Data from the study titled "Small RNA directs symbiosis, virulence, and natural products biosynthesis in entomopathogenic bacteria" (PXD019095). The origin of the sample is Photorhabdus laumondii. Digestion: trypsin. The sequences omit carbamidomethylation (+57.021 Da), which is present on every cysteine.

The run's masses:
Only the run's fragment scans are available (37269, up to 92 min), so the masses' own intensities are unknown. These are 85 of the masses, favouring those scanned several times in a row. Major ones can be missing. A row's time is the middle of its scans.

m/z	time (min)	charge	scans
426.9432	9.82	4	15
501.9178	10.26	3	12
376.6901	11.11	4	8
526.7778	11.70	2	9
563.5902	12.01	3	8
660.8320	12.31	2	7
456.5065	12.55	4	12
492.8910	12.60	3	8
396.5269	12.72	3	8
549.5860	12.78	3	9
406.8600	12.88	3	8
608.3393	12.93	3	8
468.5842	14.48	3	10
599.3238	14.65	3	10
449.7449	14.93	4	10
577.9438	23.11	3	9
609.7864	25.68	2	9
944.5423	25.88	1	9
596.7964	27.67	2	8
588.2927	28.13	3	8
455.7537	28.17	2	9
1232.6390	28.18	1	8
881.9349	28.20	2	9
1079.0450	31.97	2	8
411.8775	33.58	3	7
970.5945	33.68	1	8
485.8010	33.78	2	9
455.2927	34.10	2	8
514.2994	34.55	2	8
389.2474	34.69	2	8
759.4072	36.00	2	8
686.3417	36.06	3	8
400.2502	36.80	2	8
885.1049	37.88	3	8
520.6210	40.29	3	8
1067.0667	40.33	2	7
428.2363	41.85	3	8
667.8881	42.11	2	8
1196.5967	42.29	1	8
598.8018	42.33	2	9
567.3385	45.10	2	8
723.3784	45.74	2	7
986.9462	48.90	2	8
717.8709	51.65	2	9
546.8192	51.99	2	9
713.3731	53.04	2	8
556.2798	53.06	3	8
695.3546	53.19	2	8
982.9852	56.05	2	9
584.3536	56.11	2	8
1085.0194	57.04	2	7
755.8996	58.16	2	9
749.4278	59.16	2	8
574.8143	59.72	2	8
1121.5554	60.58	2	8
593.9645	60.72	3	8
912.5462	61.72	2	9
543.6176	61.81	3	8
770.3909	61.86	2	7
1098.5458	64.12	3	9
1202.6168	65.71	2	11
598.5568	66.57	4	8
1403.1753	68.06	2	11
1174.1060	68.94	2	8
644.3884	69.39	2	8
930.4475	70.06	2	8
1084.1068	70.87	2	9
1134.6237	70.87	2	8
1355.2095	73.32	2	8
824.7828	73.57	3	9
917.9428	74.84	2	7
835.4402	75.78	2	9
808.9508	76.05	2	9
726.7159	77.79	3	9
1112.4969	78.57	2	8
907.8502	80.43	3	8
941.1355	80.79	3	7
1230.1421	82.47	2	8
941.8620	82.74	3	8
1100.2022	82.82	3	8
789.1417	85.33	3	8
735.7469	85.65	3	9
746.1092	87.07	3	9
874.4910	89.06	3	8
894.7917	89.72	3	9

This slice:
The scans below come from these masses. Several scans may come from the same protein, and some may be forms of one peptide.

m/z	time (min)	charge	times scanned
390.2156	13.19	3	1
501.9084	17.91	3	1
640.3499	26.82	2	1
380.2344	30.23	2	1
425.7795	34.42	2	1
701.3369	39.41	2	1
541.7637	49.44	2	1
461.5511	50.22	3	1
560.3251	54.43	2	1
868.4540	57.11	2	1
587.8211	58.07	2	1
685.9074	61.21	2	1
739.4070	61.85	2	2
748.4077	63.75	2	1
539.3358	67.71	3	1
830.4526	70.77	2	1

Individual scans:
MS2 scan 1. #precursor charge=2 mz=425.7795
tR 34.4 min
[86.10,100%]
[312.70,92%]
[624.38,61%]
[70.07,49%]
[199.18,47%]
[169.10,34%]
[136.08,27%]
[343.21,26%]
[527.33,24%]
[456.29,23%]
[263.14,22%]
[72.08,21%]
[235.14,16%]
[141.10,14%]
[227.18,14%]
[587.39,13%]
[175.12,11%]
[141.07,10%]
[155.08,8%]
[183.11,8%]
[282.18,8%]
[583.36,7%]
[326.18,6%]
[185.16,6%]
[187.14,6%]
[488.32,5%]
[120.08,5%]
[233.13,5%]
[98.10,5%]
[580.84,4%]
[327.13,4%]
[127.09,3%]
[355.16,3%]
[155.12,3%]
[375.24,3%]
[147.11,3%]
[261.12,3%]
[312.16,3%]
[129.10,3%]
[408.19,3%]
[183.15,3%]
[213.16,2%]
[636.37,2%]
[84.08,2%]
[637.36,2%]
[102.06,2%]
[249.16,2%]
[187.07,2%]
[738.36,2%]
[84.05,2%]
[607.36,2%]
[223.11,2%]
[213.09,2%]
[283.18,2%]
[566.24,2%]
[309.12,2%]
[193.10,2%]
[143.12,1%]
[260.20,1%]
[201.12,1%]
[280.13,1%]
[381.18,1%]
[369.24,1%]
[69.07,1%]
Call: ILPALPAR - very high, 99%
Assigned peaks: P immonium (70.07); L/I immonium (86.10); internal PA-CO (141.10); internal PA (169.10); y(1)+ (175.12); a(2)+ (199.18); b(2)+ (227.18); internal LPA (282.18); internal LPA iso1 (283.18); y(6)++ (312.70); y(3)-NH3+ (326.18); y(3)+ (343.21); y(7)++ (369.24); y(4)+ (456.29); y(5)+ (527.33); b(6)-H2O+ (587.39); y(6)-NH3+ (607.36); y(6)+ (624.38)

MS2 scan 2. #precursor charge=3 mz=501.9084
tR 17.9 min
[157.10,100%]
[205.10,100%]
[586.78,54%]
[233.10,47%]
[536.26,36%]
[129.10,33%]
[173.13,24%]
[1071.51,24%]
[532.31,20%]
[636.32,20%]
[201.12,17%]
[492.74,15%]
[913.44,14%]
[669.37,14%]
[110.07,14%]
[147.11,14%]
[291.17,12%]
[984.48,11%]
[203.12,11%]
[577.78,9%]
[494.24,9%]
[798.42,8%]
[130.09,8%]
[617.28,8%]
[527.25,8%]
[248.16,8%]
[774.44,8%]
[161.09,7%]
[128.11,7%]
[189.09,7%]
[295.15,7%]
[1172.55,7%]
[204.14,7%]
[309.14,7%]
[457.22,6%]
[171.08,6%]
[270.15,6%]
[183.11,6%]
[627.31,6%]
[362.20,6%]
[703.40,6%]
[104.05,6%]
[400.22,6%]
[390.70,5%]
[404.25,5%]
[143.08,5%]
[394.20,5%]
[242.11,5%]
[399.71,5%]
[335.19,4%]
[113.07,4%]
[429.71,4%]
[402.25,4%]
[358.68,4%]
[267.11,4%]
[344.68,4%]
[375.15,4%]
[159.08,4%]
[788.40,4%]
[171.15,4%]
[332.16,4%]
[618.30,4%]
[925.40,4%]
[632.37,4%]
Call: TMVTSADEHGLNTK - very high, 99%
Assigned peaks: M immonium (104.05); H immonium (110.07); y(1)-H2O+ (129.10); y(1)-NH3+ (130.09); y(1)+ (147.11); internal SA (159.08); internal TS-CO (161.09); internal TS-H2O (171.08); internal VT-CO (173.13); internal VT-H2O (183.11); internal TS (189.09); internal VT (201.12); a(2)+ (205.10); b(2)+ (233.10); y(2)+ (248.16); internal EH (267.11); b(3)+ (332.16); y(6)++ (335.19); y(3)+ (362.20); internal TSAD (375.15); y(7)-H2O++ (390.70); y(7)++ (399.71); y(8)++ (457.22); y(9)++ (492.74); y(10)-H2O++ (527.25); y(5)+ (532.31); y(10)++ (536.26); y(11)-H2O++ (577.78); y(11)++ (586.78); y(12)-H2O++ (627.31); y(12)++ (636.32); y(6)+ (669.37); y(7)+ (798.42); y(8)+ (913.44); y(9)+ (984.48); y(10)+ (1071.51); y(11)+ (1172.55)

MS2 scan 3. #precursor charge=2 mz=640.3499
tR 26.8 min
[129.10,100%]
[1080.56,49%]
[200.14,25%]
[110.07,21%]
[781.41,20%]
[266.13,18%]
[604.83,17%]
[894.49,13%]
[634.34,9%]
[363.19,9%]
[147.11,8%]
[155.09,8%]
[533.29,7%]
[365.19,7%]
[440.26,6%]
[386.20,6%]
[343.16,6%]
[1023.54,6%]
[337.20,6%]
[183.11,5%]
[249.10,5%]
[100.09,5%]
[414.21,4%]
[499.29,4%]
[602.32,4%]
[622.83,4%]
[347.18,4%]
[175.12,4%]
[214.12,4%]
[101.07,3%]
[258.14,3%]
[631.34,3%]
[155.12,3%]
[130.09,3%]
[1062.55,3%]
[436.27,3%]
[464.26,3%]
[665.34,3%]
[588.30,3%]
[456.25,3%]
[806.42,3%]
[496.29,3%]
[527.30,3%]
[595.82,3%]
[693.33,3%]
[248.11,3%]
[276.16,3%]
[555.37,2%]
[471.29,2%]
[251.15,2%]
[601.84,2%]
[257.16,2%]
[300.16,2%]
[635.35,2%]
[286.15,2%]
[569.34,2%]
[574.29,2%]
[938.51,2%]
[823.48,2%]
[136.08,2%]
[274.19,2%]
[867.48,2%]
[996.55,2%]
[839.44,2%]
Call: AKGEIFTGLSEK - very high, 99%
Assigned peaks: y(1)-H2O+ (129.10); y(1)-NH3+ (130.09); y(1)+ (147.11); b(2)-NH3+ (183.11); b(2)+ (200.14); b(3)+ (257.16); y(2)-H2O+ (258.14); y(2)+ (276.16); internal GEI (300.16); y(3)+ (363.19); b(4)+ (386.20); a(5)+ (471.29); b(5)+ (499.29); y(5)+ (533.29); y(11)-H2O++ (595.82); y(11)++ (604.83); prec-H2O++ (631.34); y(6)+ (634.34); y(6)+ iso1 (635.35); y(7)+ (781.41); y(8)+ (894.49); y(9)+ (1023.54); y(10)-H2O+ (1062.55); y(10)+ (1080.56)

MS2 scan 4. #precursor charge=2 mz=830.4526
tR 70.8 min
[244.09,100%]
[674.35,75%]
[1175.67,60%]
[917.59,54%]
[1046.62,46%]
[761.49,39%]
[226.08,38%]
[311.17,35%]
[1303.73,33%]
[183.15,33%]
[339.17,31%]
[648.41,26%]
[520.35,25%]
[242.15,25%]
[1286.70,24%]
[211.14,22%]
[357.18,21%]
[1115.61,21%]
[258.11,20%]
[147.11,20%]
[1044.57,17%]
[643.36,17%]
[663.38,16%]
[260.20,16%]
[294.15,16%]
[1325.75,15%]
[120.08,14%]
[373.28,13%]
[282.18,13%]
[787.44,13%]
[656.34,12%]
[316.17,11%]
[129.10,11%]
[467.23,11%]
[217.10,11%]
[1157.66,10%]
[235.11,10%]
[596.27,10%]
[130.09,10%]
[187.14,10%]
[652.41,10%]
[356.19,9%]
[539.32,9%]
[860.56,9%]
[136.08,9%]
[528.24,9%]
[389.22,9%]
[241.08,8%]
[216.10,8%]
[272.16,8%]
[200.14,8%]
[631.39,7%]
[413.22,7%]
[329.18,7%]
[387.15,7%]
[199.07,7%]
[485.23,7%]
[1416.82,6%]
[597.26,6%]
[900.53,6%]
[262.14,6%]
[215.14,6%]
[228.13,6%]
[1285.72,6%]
Call: ENIQEEGVIQFLLK - very high, 99%
Assigned peaks: F immonium (120.08); y(1)-H2O+ (129.10); y(1)-NH3+ (130.09); y(1)+ (147.11); internal NI-CO (200.14); a(2)+ (216.10); b(2)-H2O+ (226.08); internal NI (228.13); internal IQ (242.15); b(2)+ (244.09); internal QE (258.11); y(2)+ (260.20); a(3)+ (329.18); b(3)-H2O+ (339.17); internal NIQ (356.19); b(3)+ (357.18); y(3)+ (373.28); internal QEE (387.15); internal IQF (389.22); b(4)-H2O+ (467.23); b(4)+ (485.23); y(4)+ (520.35); b(5)-H2O+ (596.27); b(5)-NH3+ (597.26); y(5)-NH3+ (631.39); y(11)-H2O++ (643.36); y(5)+ (648.41); y(6)+ (761.49); y(7)+ (860.56); y(8)+ (917.59); y(9)+ (1046.62); y(10)-H2O+ (1157.66); y(10)+ (1175.67); y(11)-H2O+ (1285.72); y(11)-NH3+ (1286.70); y(11)+ (1303.73); y(12)+ (1416.82)

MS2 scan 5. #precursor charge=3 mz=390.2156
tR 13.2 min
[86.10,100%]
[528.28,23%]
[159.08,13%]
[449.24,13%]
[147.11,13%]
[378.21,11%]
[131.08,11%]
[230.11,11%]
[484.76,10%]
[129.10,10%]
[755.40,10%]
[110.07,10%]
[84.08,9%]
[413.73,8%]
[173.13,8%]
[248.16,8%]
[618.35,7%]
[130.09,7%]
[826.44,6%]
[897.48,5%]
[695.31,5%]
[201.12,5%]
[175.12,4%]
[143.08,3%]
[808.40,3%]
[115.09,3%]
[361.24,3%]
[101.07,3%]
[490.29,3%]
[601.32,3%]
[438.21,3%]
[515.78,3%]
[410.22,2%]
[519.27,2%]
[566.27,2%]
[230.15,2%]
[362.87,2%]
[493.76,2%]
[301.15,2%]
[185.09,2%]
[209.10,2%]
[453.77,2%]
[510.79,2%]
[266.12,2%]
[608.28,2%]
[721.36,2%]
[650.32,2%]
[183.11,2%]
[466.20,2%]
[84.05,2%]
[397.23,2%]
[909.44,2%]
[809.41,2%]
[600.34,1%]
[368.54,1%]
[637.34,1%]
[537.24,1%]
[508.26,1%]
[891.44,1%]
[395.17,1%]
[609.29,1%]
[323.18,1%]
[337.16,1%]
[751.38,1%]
Call: ISAAAHQELTK - very high, 99%
Assigned peaks: E-H2O immonium (84.05); K-NH3 immonium (84.08); L/I immonium (86.10); Q immonium (101.07); H immonium (110.07); internal AA-CO (115.09); y(1)-H2O+ (129.10); y(1)-NH3+ (130.09); internal SA-CO (131.08); internal AA (143.08); y(1)+ (147.11); internal SA (159.08); a(2)+ (173.13); b(2)-H2O+ (183.11); b(2)+ (201.12); internal AH (209.10); internal SAA (230.11); y(2)-H2O+ (230.15); y(2)+ (248.16); internal HQ (266.12); internal SAAA (301.15); internal AHQ (337.16); y(3)+ (361.24); y(6)++ (378.21); internal HQE (395.17); y(7)++ (413.73); y(8)++ (449.24); internal AHQE (466.20); y(9)++ (484.76); y(4)+ (490.29); internal HQEL (508.26); y(10)-H2O++ (519.27); y(10)++ (528.28); y(5)-H2O+ (600.34); y(5)-NH3+ (601.32); y(5)+ (618.35); y(6)+ (755.40); b(8)+ (808.40); y(7)-NH3+ (809.41); y(7)+ (826.44); y(8)+ (897.48)

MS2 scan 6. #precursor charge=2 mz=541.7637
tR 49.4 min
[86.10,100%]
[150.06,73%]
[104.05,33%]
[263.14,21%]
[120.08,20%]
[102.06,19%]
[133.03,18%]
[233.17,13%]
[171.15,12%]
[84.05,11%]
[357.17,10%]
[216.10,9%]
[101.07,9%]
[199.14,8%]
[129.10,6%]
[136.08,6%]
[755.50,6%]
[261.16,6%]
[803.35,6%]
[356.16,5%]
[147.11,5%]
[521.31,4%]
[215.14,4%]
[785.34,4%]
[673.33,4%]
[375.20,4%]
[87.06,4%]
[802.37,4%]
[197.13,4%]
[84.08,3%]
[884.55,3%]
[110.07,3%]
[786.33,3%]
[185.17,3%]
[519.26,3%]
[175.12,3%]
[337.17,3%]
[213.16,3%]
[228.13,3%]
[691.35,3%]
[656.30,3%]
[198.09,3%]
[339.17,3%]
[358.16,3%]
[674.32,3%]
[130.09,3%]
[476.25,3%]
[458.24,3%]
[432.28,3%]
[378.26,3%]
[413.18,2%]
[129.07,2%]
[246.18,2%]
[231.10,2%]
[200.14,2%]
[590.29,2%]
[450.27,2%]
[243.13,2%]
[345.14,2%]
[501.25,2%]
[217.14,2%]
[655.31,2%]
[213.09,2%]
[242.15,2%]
Call: FLNTNTELM - very high, 99%
Assigned peaks: E-H2O immonium (84.05); L/I immonium (86.10); N immonium (87.06); E immonium (102.06); M immonium (104.05); F immonium (120.08); y(1)+ (150.06); internal NT-H2O (198.09); internal LN-CO (200.14); internal TE-H2O (213.09); internal EL-CO (215.14); internal NT (216.10); internal LN (228.13); internal TE (231.10); a(2)+ (233.17); internal EL (243.13); b(2)+ (261.16); y(2)+ (263.14); internal NTE (345.14); b(3)+ (375.20); b(4)-H2O+ (458.24); b(4)+ (476.25); b(5)+ (590.29); b(6)-H2O+ (673.33); b(6)-NH3+ (674.32); b(6)+ (691.35); b(7)-H2O+ (802.37); b(7)-NH3+ (803.35)

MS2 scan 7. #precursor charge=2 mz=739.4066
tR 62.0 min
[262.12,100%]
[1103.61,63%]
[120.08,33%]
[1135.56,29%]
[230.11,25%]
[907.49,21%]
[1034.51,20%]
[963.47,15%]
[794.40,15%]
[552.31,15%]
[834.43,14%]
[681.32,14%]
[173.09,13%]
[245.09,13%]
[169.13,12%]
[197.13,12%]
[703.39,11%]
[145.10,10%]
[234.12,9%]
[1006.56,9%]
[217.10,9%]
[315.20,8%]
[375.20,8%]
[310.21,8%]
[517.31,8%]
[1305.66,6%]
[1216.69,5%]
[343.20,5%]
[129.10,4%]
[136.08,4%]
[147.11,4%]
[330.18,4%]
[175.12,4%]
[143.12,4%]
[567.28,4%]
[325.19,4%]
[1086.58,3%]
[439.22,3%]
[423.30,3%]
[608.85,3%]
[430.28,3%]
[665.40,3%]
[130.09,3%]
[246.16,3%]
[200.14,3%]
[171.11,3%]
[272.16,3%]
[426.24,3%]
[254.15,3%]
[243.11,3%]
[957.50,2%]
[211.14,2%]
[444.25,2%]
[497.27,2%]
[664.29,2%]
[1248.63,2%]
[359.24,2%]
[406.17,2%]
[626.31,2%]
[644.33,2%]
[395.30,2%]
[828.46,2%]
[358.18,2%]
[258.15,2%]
Call: FNLPVLINQYEK - very high, 99%
Assigned peaks: F immonium (120.08); y(1)-H2O+ (129.10); y(1)-NH3+ (130.09); Y immonium (136.08); y(1)+ (147.11); internal PV-CO (169.13); internal PV (197.13); internal LP (211.14); a(2)+ (234.12); internal NQ (243.11); b(2)-NH3+ (245.09); y(2)-H2O+ (258.15); b(2)+ (262.12); internal LPV (310.21); internal NLP (325.19); b(3)-NH3+ (358.18); b(3)+ (375.20); internal NQY (406.17); internal LPVL (423.30); y(3)+ (439.22); y(9)++ (552.31); y(4)+ (567.28); y(10)++ (608.85); y(5)-NH3+ (664.29); internal PVLINQ (665.40); y(5)+ (681.32); y(6)+ (794.40); y(7)+ (907.49); y(8)+ (1006.56); y(9)-NH3+ (1086.58); y(9)+ (1103.61); y(10)+ (1216.69)

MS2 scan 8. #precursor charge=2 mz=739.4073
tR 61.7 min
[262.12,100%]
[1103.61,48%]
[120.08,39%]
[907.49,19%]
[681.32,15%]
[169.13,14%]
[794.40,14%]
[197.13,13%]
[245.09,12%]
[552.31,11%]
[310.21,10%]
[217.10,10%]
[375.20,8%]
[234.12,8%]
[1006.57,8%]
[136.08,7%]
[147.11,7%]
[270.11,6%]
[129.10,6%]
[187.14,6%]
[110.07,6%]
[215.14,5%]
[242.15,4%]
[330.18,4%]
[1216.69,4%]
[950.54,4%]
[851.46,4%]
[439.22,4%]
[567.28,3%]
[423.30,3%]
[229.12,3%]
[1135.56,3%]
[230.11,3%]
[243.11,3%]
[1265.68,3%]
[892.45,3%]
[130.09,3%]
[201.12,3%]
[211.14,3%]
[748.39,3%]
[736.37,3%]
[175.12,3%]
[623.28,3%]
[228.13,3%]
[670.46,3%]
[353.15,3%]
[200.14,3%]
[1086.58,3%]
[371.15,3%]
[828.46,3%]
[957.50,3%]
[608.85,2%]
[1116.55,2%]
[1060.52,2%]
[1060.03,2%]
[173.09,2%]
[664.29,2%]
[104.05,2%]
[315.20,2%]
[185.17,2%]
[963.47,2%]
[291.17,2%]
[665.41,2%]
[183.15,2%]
The same precursor as scan 7 and at about the same time. Shared peaks include that scan's y(5)+, y(6)+, y(7)+, y(8)+, y(9)+, y(9)++, y(10)+ and y(10)++.
Call: FNLPVLINQYEK - very high, 99%
Assigned peaks: F immonium (120.08); y(1)-H2O+ (129.10); y(1)-NH3+ (130.09); Y immonium (136.08); y(1)+ (147.11); internal PV-CO (169.13); internal LP-CO (183.15); internal PV (197.13); internal NL-CO (200.14); internal LP (211.14); internal NL (228.13); a(2)+ (234.12); internal NQ (243.11); b(2)-NH3+ (245.09); b(2)+ (262.12); internal LPV (310.21); b(3)+ (375.20); internal LPVL (423.30); y(3)+ (439.22); y(9)++ (552.31); y(4)+ (567.28); y(10)++ (608.85); y(5)-NH3+ (664.29); y(5)+ (681.32); y(6)+ (794.40); y(7)+ (907.49); y(8)+ (1006.57); y(9)-NH3+ (1086.58); y(9)+ (1103.61); y(10)+ (1216.69)

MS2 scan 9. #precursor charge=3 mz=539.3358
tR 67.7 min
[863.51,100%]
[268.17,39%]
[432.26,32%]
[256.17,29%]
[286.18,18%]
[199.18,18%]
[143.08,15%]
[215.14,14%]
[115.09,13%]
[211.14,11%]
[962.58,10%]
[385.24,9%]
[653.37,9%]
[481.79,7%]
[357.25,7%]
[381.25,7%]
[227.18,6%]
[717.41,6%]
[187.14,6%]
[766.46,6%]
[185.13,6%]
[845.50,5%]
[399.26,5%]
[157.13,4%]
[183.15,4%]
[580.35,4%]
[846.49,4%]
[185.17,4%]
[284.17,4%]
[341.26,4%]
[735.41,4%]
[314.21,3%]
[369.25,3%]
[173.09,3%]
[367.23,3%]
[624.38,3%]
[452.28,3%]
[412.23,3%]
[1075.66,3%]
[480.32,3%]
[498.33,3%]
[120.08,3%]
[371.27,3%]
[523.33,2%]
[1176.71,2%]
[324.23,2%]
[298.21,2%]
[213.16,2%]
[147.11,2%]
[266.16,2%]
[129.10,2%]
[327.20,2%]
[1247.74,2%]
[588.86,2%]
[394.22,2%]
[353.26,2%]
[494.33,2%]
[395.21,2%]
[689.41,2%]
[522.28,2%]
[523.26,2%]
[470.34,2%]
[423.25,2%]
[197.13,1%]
Call: AALIATLVPLLQQHK - very high, 99%
Assigned peaks: a(2)+ (115.09); y(1)-H2O+ (129.10); b(2)+ (143.08); y(1)+ (147.11); internal AL-CO (157.13); internal AT (173.09); internal PL-CO (183.15); internal AL (185.13); internal LV-CO (185.17); internal TL-CO (187.14); internal VP (197.13); internal LI-CO (199.18); internal PL (211.14); internal LV (213.16); internal TL (215.14); internal LI (227.18); b(3)+ (256.17); y(2)-H2O+ (266.16); internal IAT-H2O (268.17); y(2)+ (284.17); internal IAT (286.18); internal ALI (298.21); internal TLV (314.21); internal PLL (324.23); a(4)+ (341.26); b(4)+ (369.25); internal ATLV (385.24); y(3)-H2O+ (394.22); y(3)-NH3+ (395.21); internal LIAT (399.26); y(3)+ (412.23); y(7)++ (432.26); internal PLLQ (452.28); y(8)++ (481.79); y(4)-H2O+ (522.28); y(10)-NH3++ (580.35); y(10)++ (588.86); y(11)++ (624.38); y(5)+ (653.37); internal PLLQQH (717.41); y(6)+ (766.46); y(7)-NH3+ (846.49); y(7)+ (863.51); y(8)+ (962.58); y(9)+ (1075.66); y(10)+ (1176.71); y(11)+ (1247.74)

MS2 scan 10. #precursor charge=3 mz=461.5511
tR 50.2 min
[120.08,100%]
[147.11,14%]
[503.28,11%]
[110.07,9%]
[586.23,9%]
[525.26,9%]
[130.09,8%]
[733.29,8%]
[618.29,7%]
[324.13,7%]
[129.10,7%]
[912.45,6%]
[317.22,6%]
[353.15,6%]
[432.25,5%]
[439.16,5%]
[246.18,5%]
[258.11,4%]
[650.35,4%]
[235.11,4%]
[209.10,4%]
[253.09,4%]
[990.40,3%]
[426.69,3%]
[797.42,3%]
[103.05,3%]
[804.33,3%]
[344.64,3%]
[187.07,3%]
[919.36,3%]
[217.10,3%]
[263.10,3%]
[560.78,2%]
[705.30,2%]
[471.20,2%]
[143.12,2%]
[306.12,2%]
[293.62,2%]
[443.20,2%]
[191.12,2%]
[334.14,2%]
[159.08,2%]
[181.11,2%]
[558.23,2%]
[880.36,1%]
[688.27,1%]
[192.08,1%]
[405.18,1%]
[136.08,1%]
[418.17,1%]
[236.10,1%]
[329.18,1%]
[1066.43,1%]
Call: FDAHDFFADAVK - very high, 99%
Assigned peaks: H immonium (110.07); F immonium (120.08); y(1)-H2O+ (129.10); y(1)-NH3+ (130.09); y(1)+ (147.11); internal DA-CO (159.08); internal AH-CO (181.11); internal DA (187.07); internal AH (209.10); a(2)+ (235.11); b(4)++ (236.10); y(2)+ (246.18); internal HD (253.09); internal ADA (258.11); b(2)+ (263.10); b(5)++ (293.62); y(3)+ (317.22); internal DAH (324.13); b(3)+ (334.14); internal FADA (405.18); y(4)+ (432.25); internal DAHD (439.16); a(4)+ (443.20); b(4)+ (471.20); y(5)+ (503.28); y(9)++ (525.26); a(5)+ (558.23); y(10)++ (560.78); b(5)+ (586.23); y(11)++ (618.29); y(6)+ (650.35); a(6)+ (705.30); b(6)+ (733.29); y(7)+ (797.42); b(7)+ (880.36); y(8)+ (912.45); b(9)+ (1066.43)

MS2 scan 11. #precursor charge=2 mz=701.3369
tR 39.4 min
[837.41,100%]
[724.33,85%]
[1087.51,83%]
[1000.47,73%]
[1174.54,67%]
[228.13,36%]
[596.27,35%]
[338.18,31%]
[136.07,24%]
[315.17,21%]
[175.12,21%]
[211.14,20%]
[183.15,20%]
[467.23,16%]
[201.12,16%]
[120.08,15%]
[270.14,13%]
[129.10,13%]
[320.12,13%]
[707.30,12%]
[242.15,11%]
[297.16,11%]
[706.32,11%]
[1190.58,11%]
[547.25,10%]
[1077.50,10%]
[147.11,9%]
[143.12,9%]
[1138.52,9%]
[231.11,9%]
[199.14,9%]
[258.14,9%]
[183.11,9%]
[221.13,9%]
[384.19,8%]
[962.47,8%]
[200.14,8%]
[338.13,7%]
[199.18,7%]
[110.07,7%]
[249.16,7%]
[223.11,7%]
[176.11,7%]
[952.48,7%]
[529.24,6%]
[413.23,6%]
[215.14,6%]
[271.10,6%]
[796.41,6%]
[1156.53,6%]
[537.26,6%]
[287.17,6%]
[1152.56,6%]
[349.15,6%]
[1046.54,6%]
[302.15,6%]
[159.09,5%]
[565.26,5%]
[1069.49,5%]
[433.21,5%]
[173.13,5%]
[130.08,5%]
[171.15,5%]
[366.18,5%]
Call: GGLSSYIQEEYR - very high, 99%
Assigned peaks: Y immonium (136.07); internal LS-CO (173.13); y(1)+ (175.12); internal LS-H2O (183.11); a(3)+ (200.14); internal LS (201.12); b(3)+ (228.13); internal IQ (242.15); internal GLS (258.14); a(4)+ (287.17); b(4)-H2O+ (297.16); b(4)+ (315.17); internal SSY-H2O (320.12); internal SSY (338.13); y(2)+ (338.18); b(5)-H2O+ (384.19); y(3)+ (467.23); a(6)+ (537.26); b(6)-H2O+ (547.25); b(6)+ (565.26); y(4)+ (596.27); y(5)-H2O+ (706.32); y(5)-NH3+ (707.30); y(5)+ (724.33); y(6)+ (837.41); y(7)+ (1000.47); y(8)-H2O+ (1069.49); y(8)+ (1087.51); y(9)-H2O+ (1156.53); y(9)+ (1174.54)

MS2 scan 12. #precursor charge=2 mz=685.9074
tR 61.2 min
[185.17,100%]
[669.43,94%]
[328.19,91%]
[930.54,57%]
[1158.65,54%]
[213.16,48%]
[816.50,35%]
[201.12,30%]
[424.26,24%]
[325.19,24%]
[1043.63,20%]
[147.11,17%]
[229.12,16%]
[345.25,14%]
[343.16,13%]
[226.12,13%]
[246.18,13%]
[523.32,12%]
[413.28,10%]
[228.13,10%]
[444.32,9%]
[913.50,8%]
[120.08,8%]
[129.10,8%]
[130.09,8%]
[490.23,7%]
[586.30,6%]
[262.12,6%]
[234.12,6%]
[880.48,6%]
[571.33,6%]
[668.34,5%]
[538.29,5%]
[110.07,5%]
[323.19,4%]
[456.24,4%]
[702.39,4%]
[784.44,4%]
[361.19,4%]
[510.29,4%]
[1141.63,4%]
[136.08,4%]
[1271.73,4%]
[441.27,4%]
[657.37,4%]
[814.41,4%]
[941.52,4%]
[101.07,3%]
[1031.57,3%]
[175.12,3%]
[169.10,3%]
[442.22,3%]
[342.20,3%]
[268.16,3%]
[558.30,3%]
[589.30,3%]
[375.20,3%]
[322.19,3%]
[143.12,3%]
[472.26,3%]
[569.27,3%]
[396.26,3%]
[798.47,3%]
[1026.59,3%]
Call: VLDINFPQVVVK - very high, 99%
Assigned peaks: Q immonium (101.07); F immonium (120.08); y(1)-H2O+ (129.10); y(1)-NH3+ (130.09); y(1)+ (147.11); a(2)+ (185.17); internal LD-CO (201.12); b(2)+ (213.16); internal PQ (226.12); internal IN (228.13); internal LD (229.12); internal NF-CO (234.12); y(2)+ (246.18); internal NF (262.12); internal PQV (325.19); b(3)+ (328.19); internal LDI (342.20); internal DIN (343.16); y(3)+ (345.25); internal INF (375.20); a(4)+ (413.28); internal PQVV (424.26); b(4)+ (441.27); y(4)+ (444.32); internal LDIN (456.24); internal INFP (472.26); internal DINF (490.23); internal PQVVV (523.32); b(5)-NH3+ (538.29); y(6)+ (669.43); b(6)+ (702.39); y(7)+ (816.50); y(8)+ (930.54); y(9)+ (1043.63); y(10)-NH3+ (1141.63); y(10)+ (1158.65); y(11)+ (1271.73)

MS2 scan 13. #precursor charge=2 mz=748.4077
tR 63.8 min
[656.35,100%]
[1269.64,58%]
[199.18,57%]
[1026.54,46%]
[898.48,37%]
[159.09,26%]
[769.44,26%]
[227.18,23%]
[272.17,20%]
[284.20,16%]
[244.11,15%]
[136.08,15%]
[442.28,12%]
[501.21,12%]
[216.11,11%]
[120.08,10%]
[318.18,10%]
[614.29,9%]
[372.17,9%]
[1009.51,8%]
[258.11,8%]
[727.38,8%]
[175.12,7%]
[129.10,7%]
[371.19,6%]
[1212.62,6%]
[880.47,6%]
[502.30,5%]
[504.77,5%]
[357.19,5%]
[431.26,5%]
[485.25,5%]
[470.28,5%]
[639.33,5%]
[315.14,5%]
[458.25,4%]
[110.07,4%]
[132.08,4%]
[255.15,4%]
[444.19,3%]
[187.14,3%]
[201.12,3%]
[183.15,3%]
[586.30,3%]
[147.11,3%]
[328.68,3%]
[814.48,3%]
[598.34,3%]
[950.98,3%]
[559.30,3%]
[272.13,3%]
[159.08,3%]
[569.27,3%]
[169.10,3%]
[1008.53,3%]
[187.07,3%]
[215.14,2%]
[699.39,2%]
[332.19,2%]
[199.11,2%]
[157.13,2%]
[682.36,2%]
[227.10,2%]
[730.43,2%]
Call: IIGWQEIPTWPR - very high, 99%
Assigned peaks: W immonium (159.09); y(1)+ (175.12); internal PT (199.11); a(2)+ (199.18); internal GW-CO (216.11); b(2)+ (227.18); internal GW (244.11); y(2)-NH3+ (255.15); internal QE (258.11); y(2)+ (272.17); b(3)+ (284.20); internal WQ (315.14); internal IGW (357.19); internal QEI (371.19); internal GWQ (372.17); a(4)+ (442.28); internal WQE (444.19); y(3)+ (458.25); b(4)+ (470.28); internal IGWQ (485.25); internal GWQE (501.21); y(8)-H2O++ (504.77); y(4)+ (559.30); b(5)+ (598.34); y(5)-NH3+ (639.33); y(5)+ (656.35); a(6)+ (699.39); b(6)+ (727.38); y(6)+ (769.44); y(7)-H2O+ (880.47); y(7)+ (898.48); y(8)-H2O+ (1008.53); y(8)-NH3+ (1009.51); y(8)+ (1026.54); y(9)+ (1212.62); y(10)+ (1269.64)

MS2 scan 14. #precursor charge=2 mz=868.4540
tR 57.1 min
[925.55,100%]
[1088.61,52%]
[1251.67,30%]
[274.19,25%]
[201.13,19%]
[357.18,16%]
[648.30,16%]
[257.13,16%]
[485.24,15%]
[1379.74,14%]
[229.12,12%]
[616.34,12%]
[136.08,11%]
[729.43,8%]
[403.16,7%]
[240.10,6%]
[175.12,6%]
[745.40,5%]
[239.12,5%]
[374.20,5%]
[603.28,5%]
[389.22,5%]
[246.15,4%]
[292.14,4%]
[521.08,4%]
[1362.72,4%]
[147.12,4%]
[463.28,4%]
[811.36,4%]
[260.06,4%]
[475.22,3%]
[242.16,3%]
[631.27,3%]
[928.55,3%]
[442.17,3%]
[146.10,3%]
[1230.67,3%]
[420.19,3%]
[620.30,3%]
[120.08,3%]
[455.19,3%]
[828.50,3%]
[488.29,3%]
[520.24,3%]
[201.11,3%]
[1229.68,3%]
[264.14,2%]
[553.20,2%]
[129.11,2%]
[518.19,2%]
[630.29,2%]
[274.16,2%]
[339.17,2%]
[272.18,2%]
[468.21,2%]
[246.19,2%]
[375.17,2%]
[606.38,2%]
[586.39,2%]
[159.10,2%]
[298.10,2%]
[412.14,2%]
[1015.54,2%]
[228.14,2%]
Call: DLQQYYPVIQVDVR - very high, 99%
Assigned peaks: b(3)-H2O+ (339.17); b(3)+ (357.18); y(3)+ (389.22); internal QQY (420.19); internal QYY (455.19); y(8)++ (463.28); b(4)-NH3+ (468.21); b(4)+ (485.24); y(4)+ (488.29); y(5)+ (616.34); a(5)+ (620.30); b(5)-H2O+ (630.29); b(5)-NH3+ (631.27); b(5)+ (648.30); y(6)+ (729.43); y(12)-H2O++ (745.40); b(6)+ (811.36); y(7)+ (828.50); y(8)+ (925.55); y(9)+ (1088.61); y(10)+ (1251.67); y(11)-NH3+ (1362.72); y(11)+ (1379.74)

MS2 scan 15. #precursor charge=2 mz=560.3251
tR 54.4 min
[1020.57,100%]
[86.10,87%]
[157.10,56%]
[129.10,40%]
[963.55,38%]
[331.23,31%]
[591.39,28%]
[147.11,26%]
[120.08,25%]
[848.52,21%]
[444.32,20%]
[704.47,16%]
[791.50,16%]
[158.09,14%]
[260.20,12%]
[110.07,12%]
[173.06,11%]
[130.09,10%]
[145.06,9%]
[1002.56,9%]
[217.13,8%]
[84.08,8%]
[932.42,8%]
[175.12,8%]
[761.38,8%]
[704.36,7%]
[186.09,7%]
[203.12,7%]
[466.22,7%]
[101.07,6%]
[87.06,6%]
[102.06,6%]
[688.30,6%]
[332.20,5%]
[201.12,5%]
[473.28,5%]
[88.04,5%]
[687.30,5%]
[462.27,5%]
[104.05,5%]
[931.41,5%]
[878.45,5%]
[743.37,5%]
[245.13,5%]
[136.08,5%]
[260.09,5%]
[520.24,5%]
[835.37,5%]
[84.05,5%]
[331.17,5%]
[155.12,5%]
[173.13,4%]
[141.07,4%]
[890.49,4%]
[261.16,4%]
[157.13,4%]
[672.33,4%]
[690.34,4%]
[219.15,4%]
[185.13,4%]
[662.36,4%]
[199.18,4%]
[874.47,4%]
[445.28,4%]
Call: VGN(deam)GSLFIALK - very high, 99%
Assigned peaks: K-NH3 immonium (84.08); L/I immonium (86.10); F immonium (120.08); a(2)+ (129.10); y(1)-NH3+ (130.09); internal GS (145.06); y(1)+ (147.11); b(2)+ (157.10); internal IA-CO (157.13); internal GN(deam) (173.06); internal SL-CO (173.13); internal IA (185.13); internal SL (201.12); internal N(deam)GS (260.09); y(2)+ (260.20); internal LF (261.16); y(3)+ (331.23); internal FIA (332.20); y(4)+ (444.32); internal LFIA (445.28); y(9)-H2O++ (473.28); y(5)+ (591.39); y(6)+ (704.47); y(7)+ (791.50); y(8)+ (848.52); y(9)+ (963.55); y(10)-H2O+ (1002.56); y(10)+ (1020.57)

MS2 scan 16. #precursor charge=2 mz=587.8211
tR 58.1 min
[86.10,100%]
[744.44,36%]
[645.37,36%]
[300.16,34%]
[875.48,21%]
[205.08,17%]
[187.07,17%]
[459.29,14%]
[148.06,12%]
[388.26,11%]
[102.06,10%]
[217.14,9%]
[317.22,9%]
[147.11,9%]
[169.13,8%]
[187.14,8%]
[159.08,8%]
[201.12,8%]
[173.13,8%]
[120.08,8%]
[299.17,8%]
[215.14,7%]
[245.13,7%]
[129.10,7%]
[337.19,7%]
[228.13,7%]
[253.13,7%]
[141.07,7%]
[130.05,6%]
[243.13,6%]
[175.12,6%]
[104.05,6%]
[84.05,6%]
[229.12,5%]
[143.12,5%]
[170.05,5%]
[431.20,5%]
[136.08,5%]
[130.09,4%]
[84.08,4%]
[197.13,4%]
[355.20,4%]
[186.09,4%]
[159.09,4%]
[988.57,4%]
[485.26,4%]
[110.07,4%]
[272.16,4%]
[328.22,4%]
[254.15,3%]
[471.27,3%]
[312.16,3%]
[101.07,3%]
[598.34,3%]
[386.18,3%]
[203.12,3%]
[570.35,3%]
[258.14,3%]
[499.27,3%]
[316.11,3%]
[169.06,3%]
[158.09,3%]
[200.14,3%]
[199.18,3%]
Call: ADLMVWAAGIK - very high, 99%
Assigned peaks: K-NH3 immonium (84.08); L/I immonium (86.10); M immonium (104.05); y(1)-H2O+ (129.10); y(1)-NH3+ (130.09); y(1)+ (147.11); a(2)+ (159.08); W immonium (159.09); b(2)-H2O+ (169.06); b(2)+ (187.07); internal DL-CO (201.12); internal LM-CO (217.14); internal DL (229.12); internal LM (245.13); a(3)+ (272.16); b(3)+ (300.16); y(3)+ (317.22); internal WAAG (386.18); y(4)+ (388.26); b(4)+ (431.20); y(5)+ (459.29); y(6)+ (645.37); y(7)+ (744.44); y(8)+ (875.48); y(9)+ (988.57)

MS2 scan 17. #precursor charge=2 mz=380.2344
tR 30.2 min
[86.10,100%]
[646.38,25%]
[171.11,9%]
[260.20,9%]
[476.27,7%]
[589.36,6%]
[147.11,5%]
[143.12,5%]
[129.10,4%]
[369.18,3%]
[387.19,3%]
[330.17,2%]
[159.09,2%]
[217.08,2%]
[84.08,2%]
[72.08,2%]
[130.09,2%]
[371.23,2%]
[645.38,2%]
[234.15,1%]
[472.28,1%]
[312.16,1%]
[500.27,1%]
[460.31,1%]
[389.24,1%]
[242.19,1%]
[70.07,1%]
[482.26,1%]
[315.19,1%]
Call: LGLSELK - very high, 98%
Assigned peaks: K-NH3 immonium (84.08); L/I immonium (86.10); y(1)-H2O+ (129.10); y(1)-NH3+ (130.09); a(2)+ (143.12); y(1)+ (147.11); b(2)+ (171.11); internal SE (217.08); y(2)-H2O+ (242.19); y(2)+ (260.20); internal LSE-H2O (312.16); internal LSE (330.17); b(4)+ (371.23); internal GLSE (387.19); y(3)+ (389.24); a(5)+ (472.28); y(4)+ (476.27); b(5)-H2O+ (482.26); b(5)+ (500.27); y(5)+ (589.36); y(6)+ (646.38)

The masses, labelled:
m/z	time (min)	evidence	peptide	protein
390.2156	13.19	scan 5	ISAAAHQELTK	FAD-dependent oxidoreductase (A0A6L9JLI3)
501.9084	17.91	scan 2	TMVTSADEHGLNTK	FAD-dependent oxidoreductase (A0A6L9JLI3)
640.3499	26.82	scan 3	AKGEIFTGLSEK	murF
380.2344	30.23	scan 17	LGLSELK	murF
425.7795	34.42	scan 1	ILPALPAR	FAD-dependent oxidoreductase (A0A6L9JLI3)
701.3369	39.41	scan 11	GGLSSYIQEEYR	Esterase (A0A6L9JLC1)
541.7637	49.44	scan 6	FLNTNTELM	Esterase (A0A6L9JLC1)
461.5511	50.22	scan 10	FDAHDFFADAVK	murF
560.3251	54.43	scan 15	VGN(deam)GSLFIALK	murF
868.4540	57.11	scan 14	DLQQYYPVIQVDVR	Esterase (A0A6L9JLC1)
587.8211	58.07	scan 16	ADLMVWAAGIK	FAD-dependent oxidoreductase (A0A6L9JLI3)
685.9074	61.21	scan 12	VLDINFPQVVVK	murF
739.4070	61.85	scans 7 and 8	FNLPVLINQYEK	Esterase (A0A6L9JLC1)
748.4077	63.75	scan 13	IIGWQEIPTWPR	Esterase (A0A6L9JLC1)
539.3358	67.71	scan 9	AALIATLVPLLQQHK	murF
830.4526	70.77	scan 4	ENIQEEGVIQFLLK	Esterase (A0A6L9JLC1)

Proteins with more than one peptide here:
- Scans 1, 2, 5 and 16: 4 peptides of FAD-dependent oxidoreductase (GPY51_01475, A0A6L9JLI3). These scans cover residues 220-238, 247-260 and 267-277 of its 434 residues.
- Scans 3, 9, 10, 12, 15 and 17: 6 peptides of UDP-N-acetylmuramoyl-tripeptide--D-alanyl-D-alanine ligase (murF, A0A6L9JIL8). These scans cover residues 40-50, 54-65, 76-87, 207-218, 312-318 and 418-432 of its 459 residues.
- Scans 4, 6, 7, 8, 11, 13 and 14: 6 peptides of Esterase (GPY51_15090, A0A6L9JLC1). These scans cover residues 42-55, 155-168, 177-200, 207-218 and 255-263 of its 263 residues.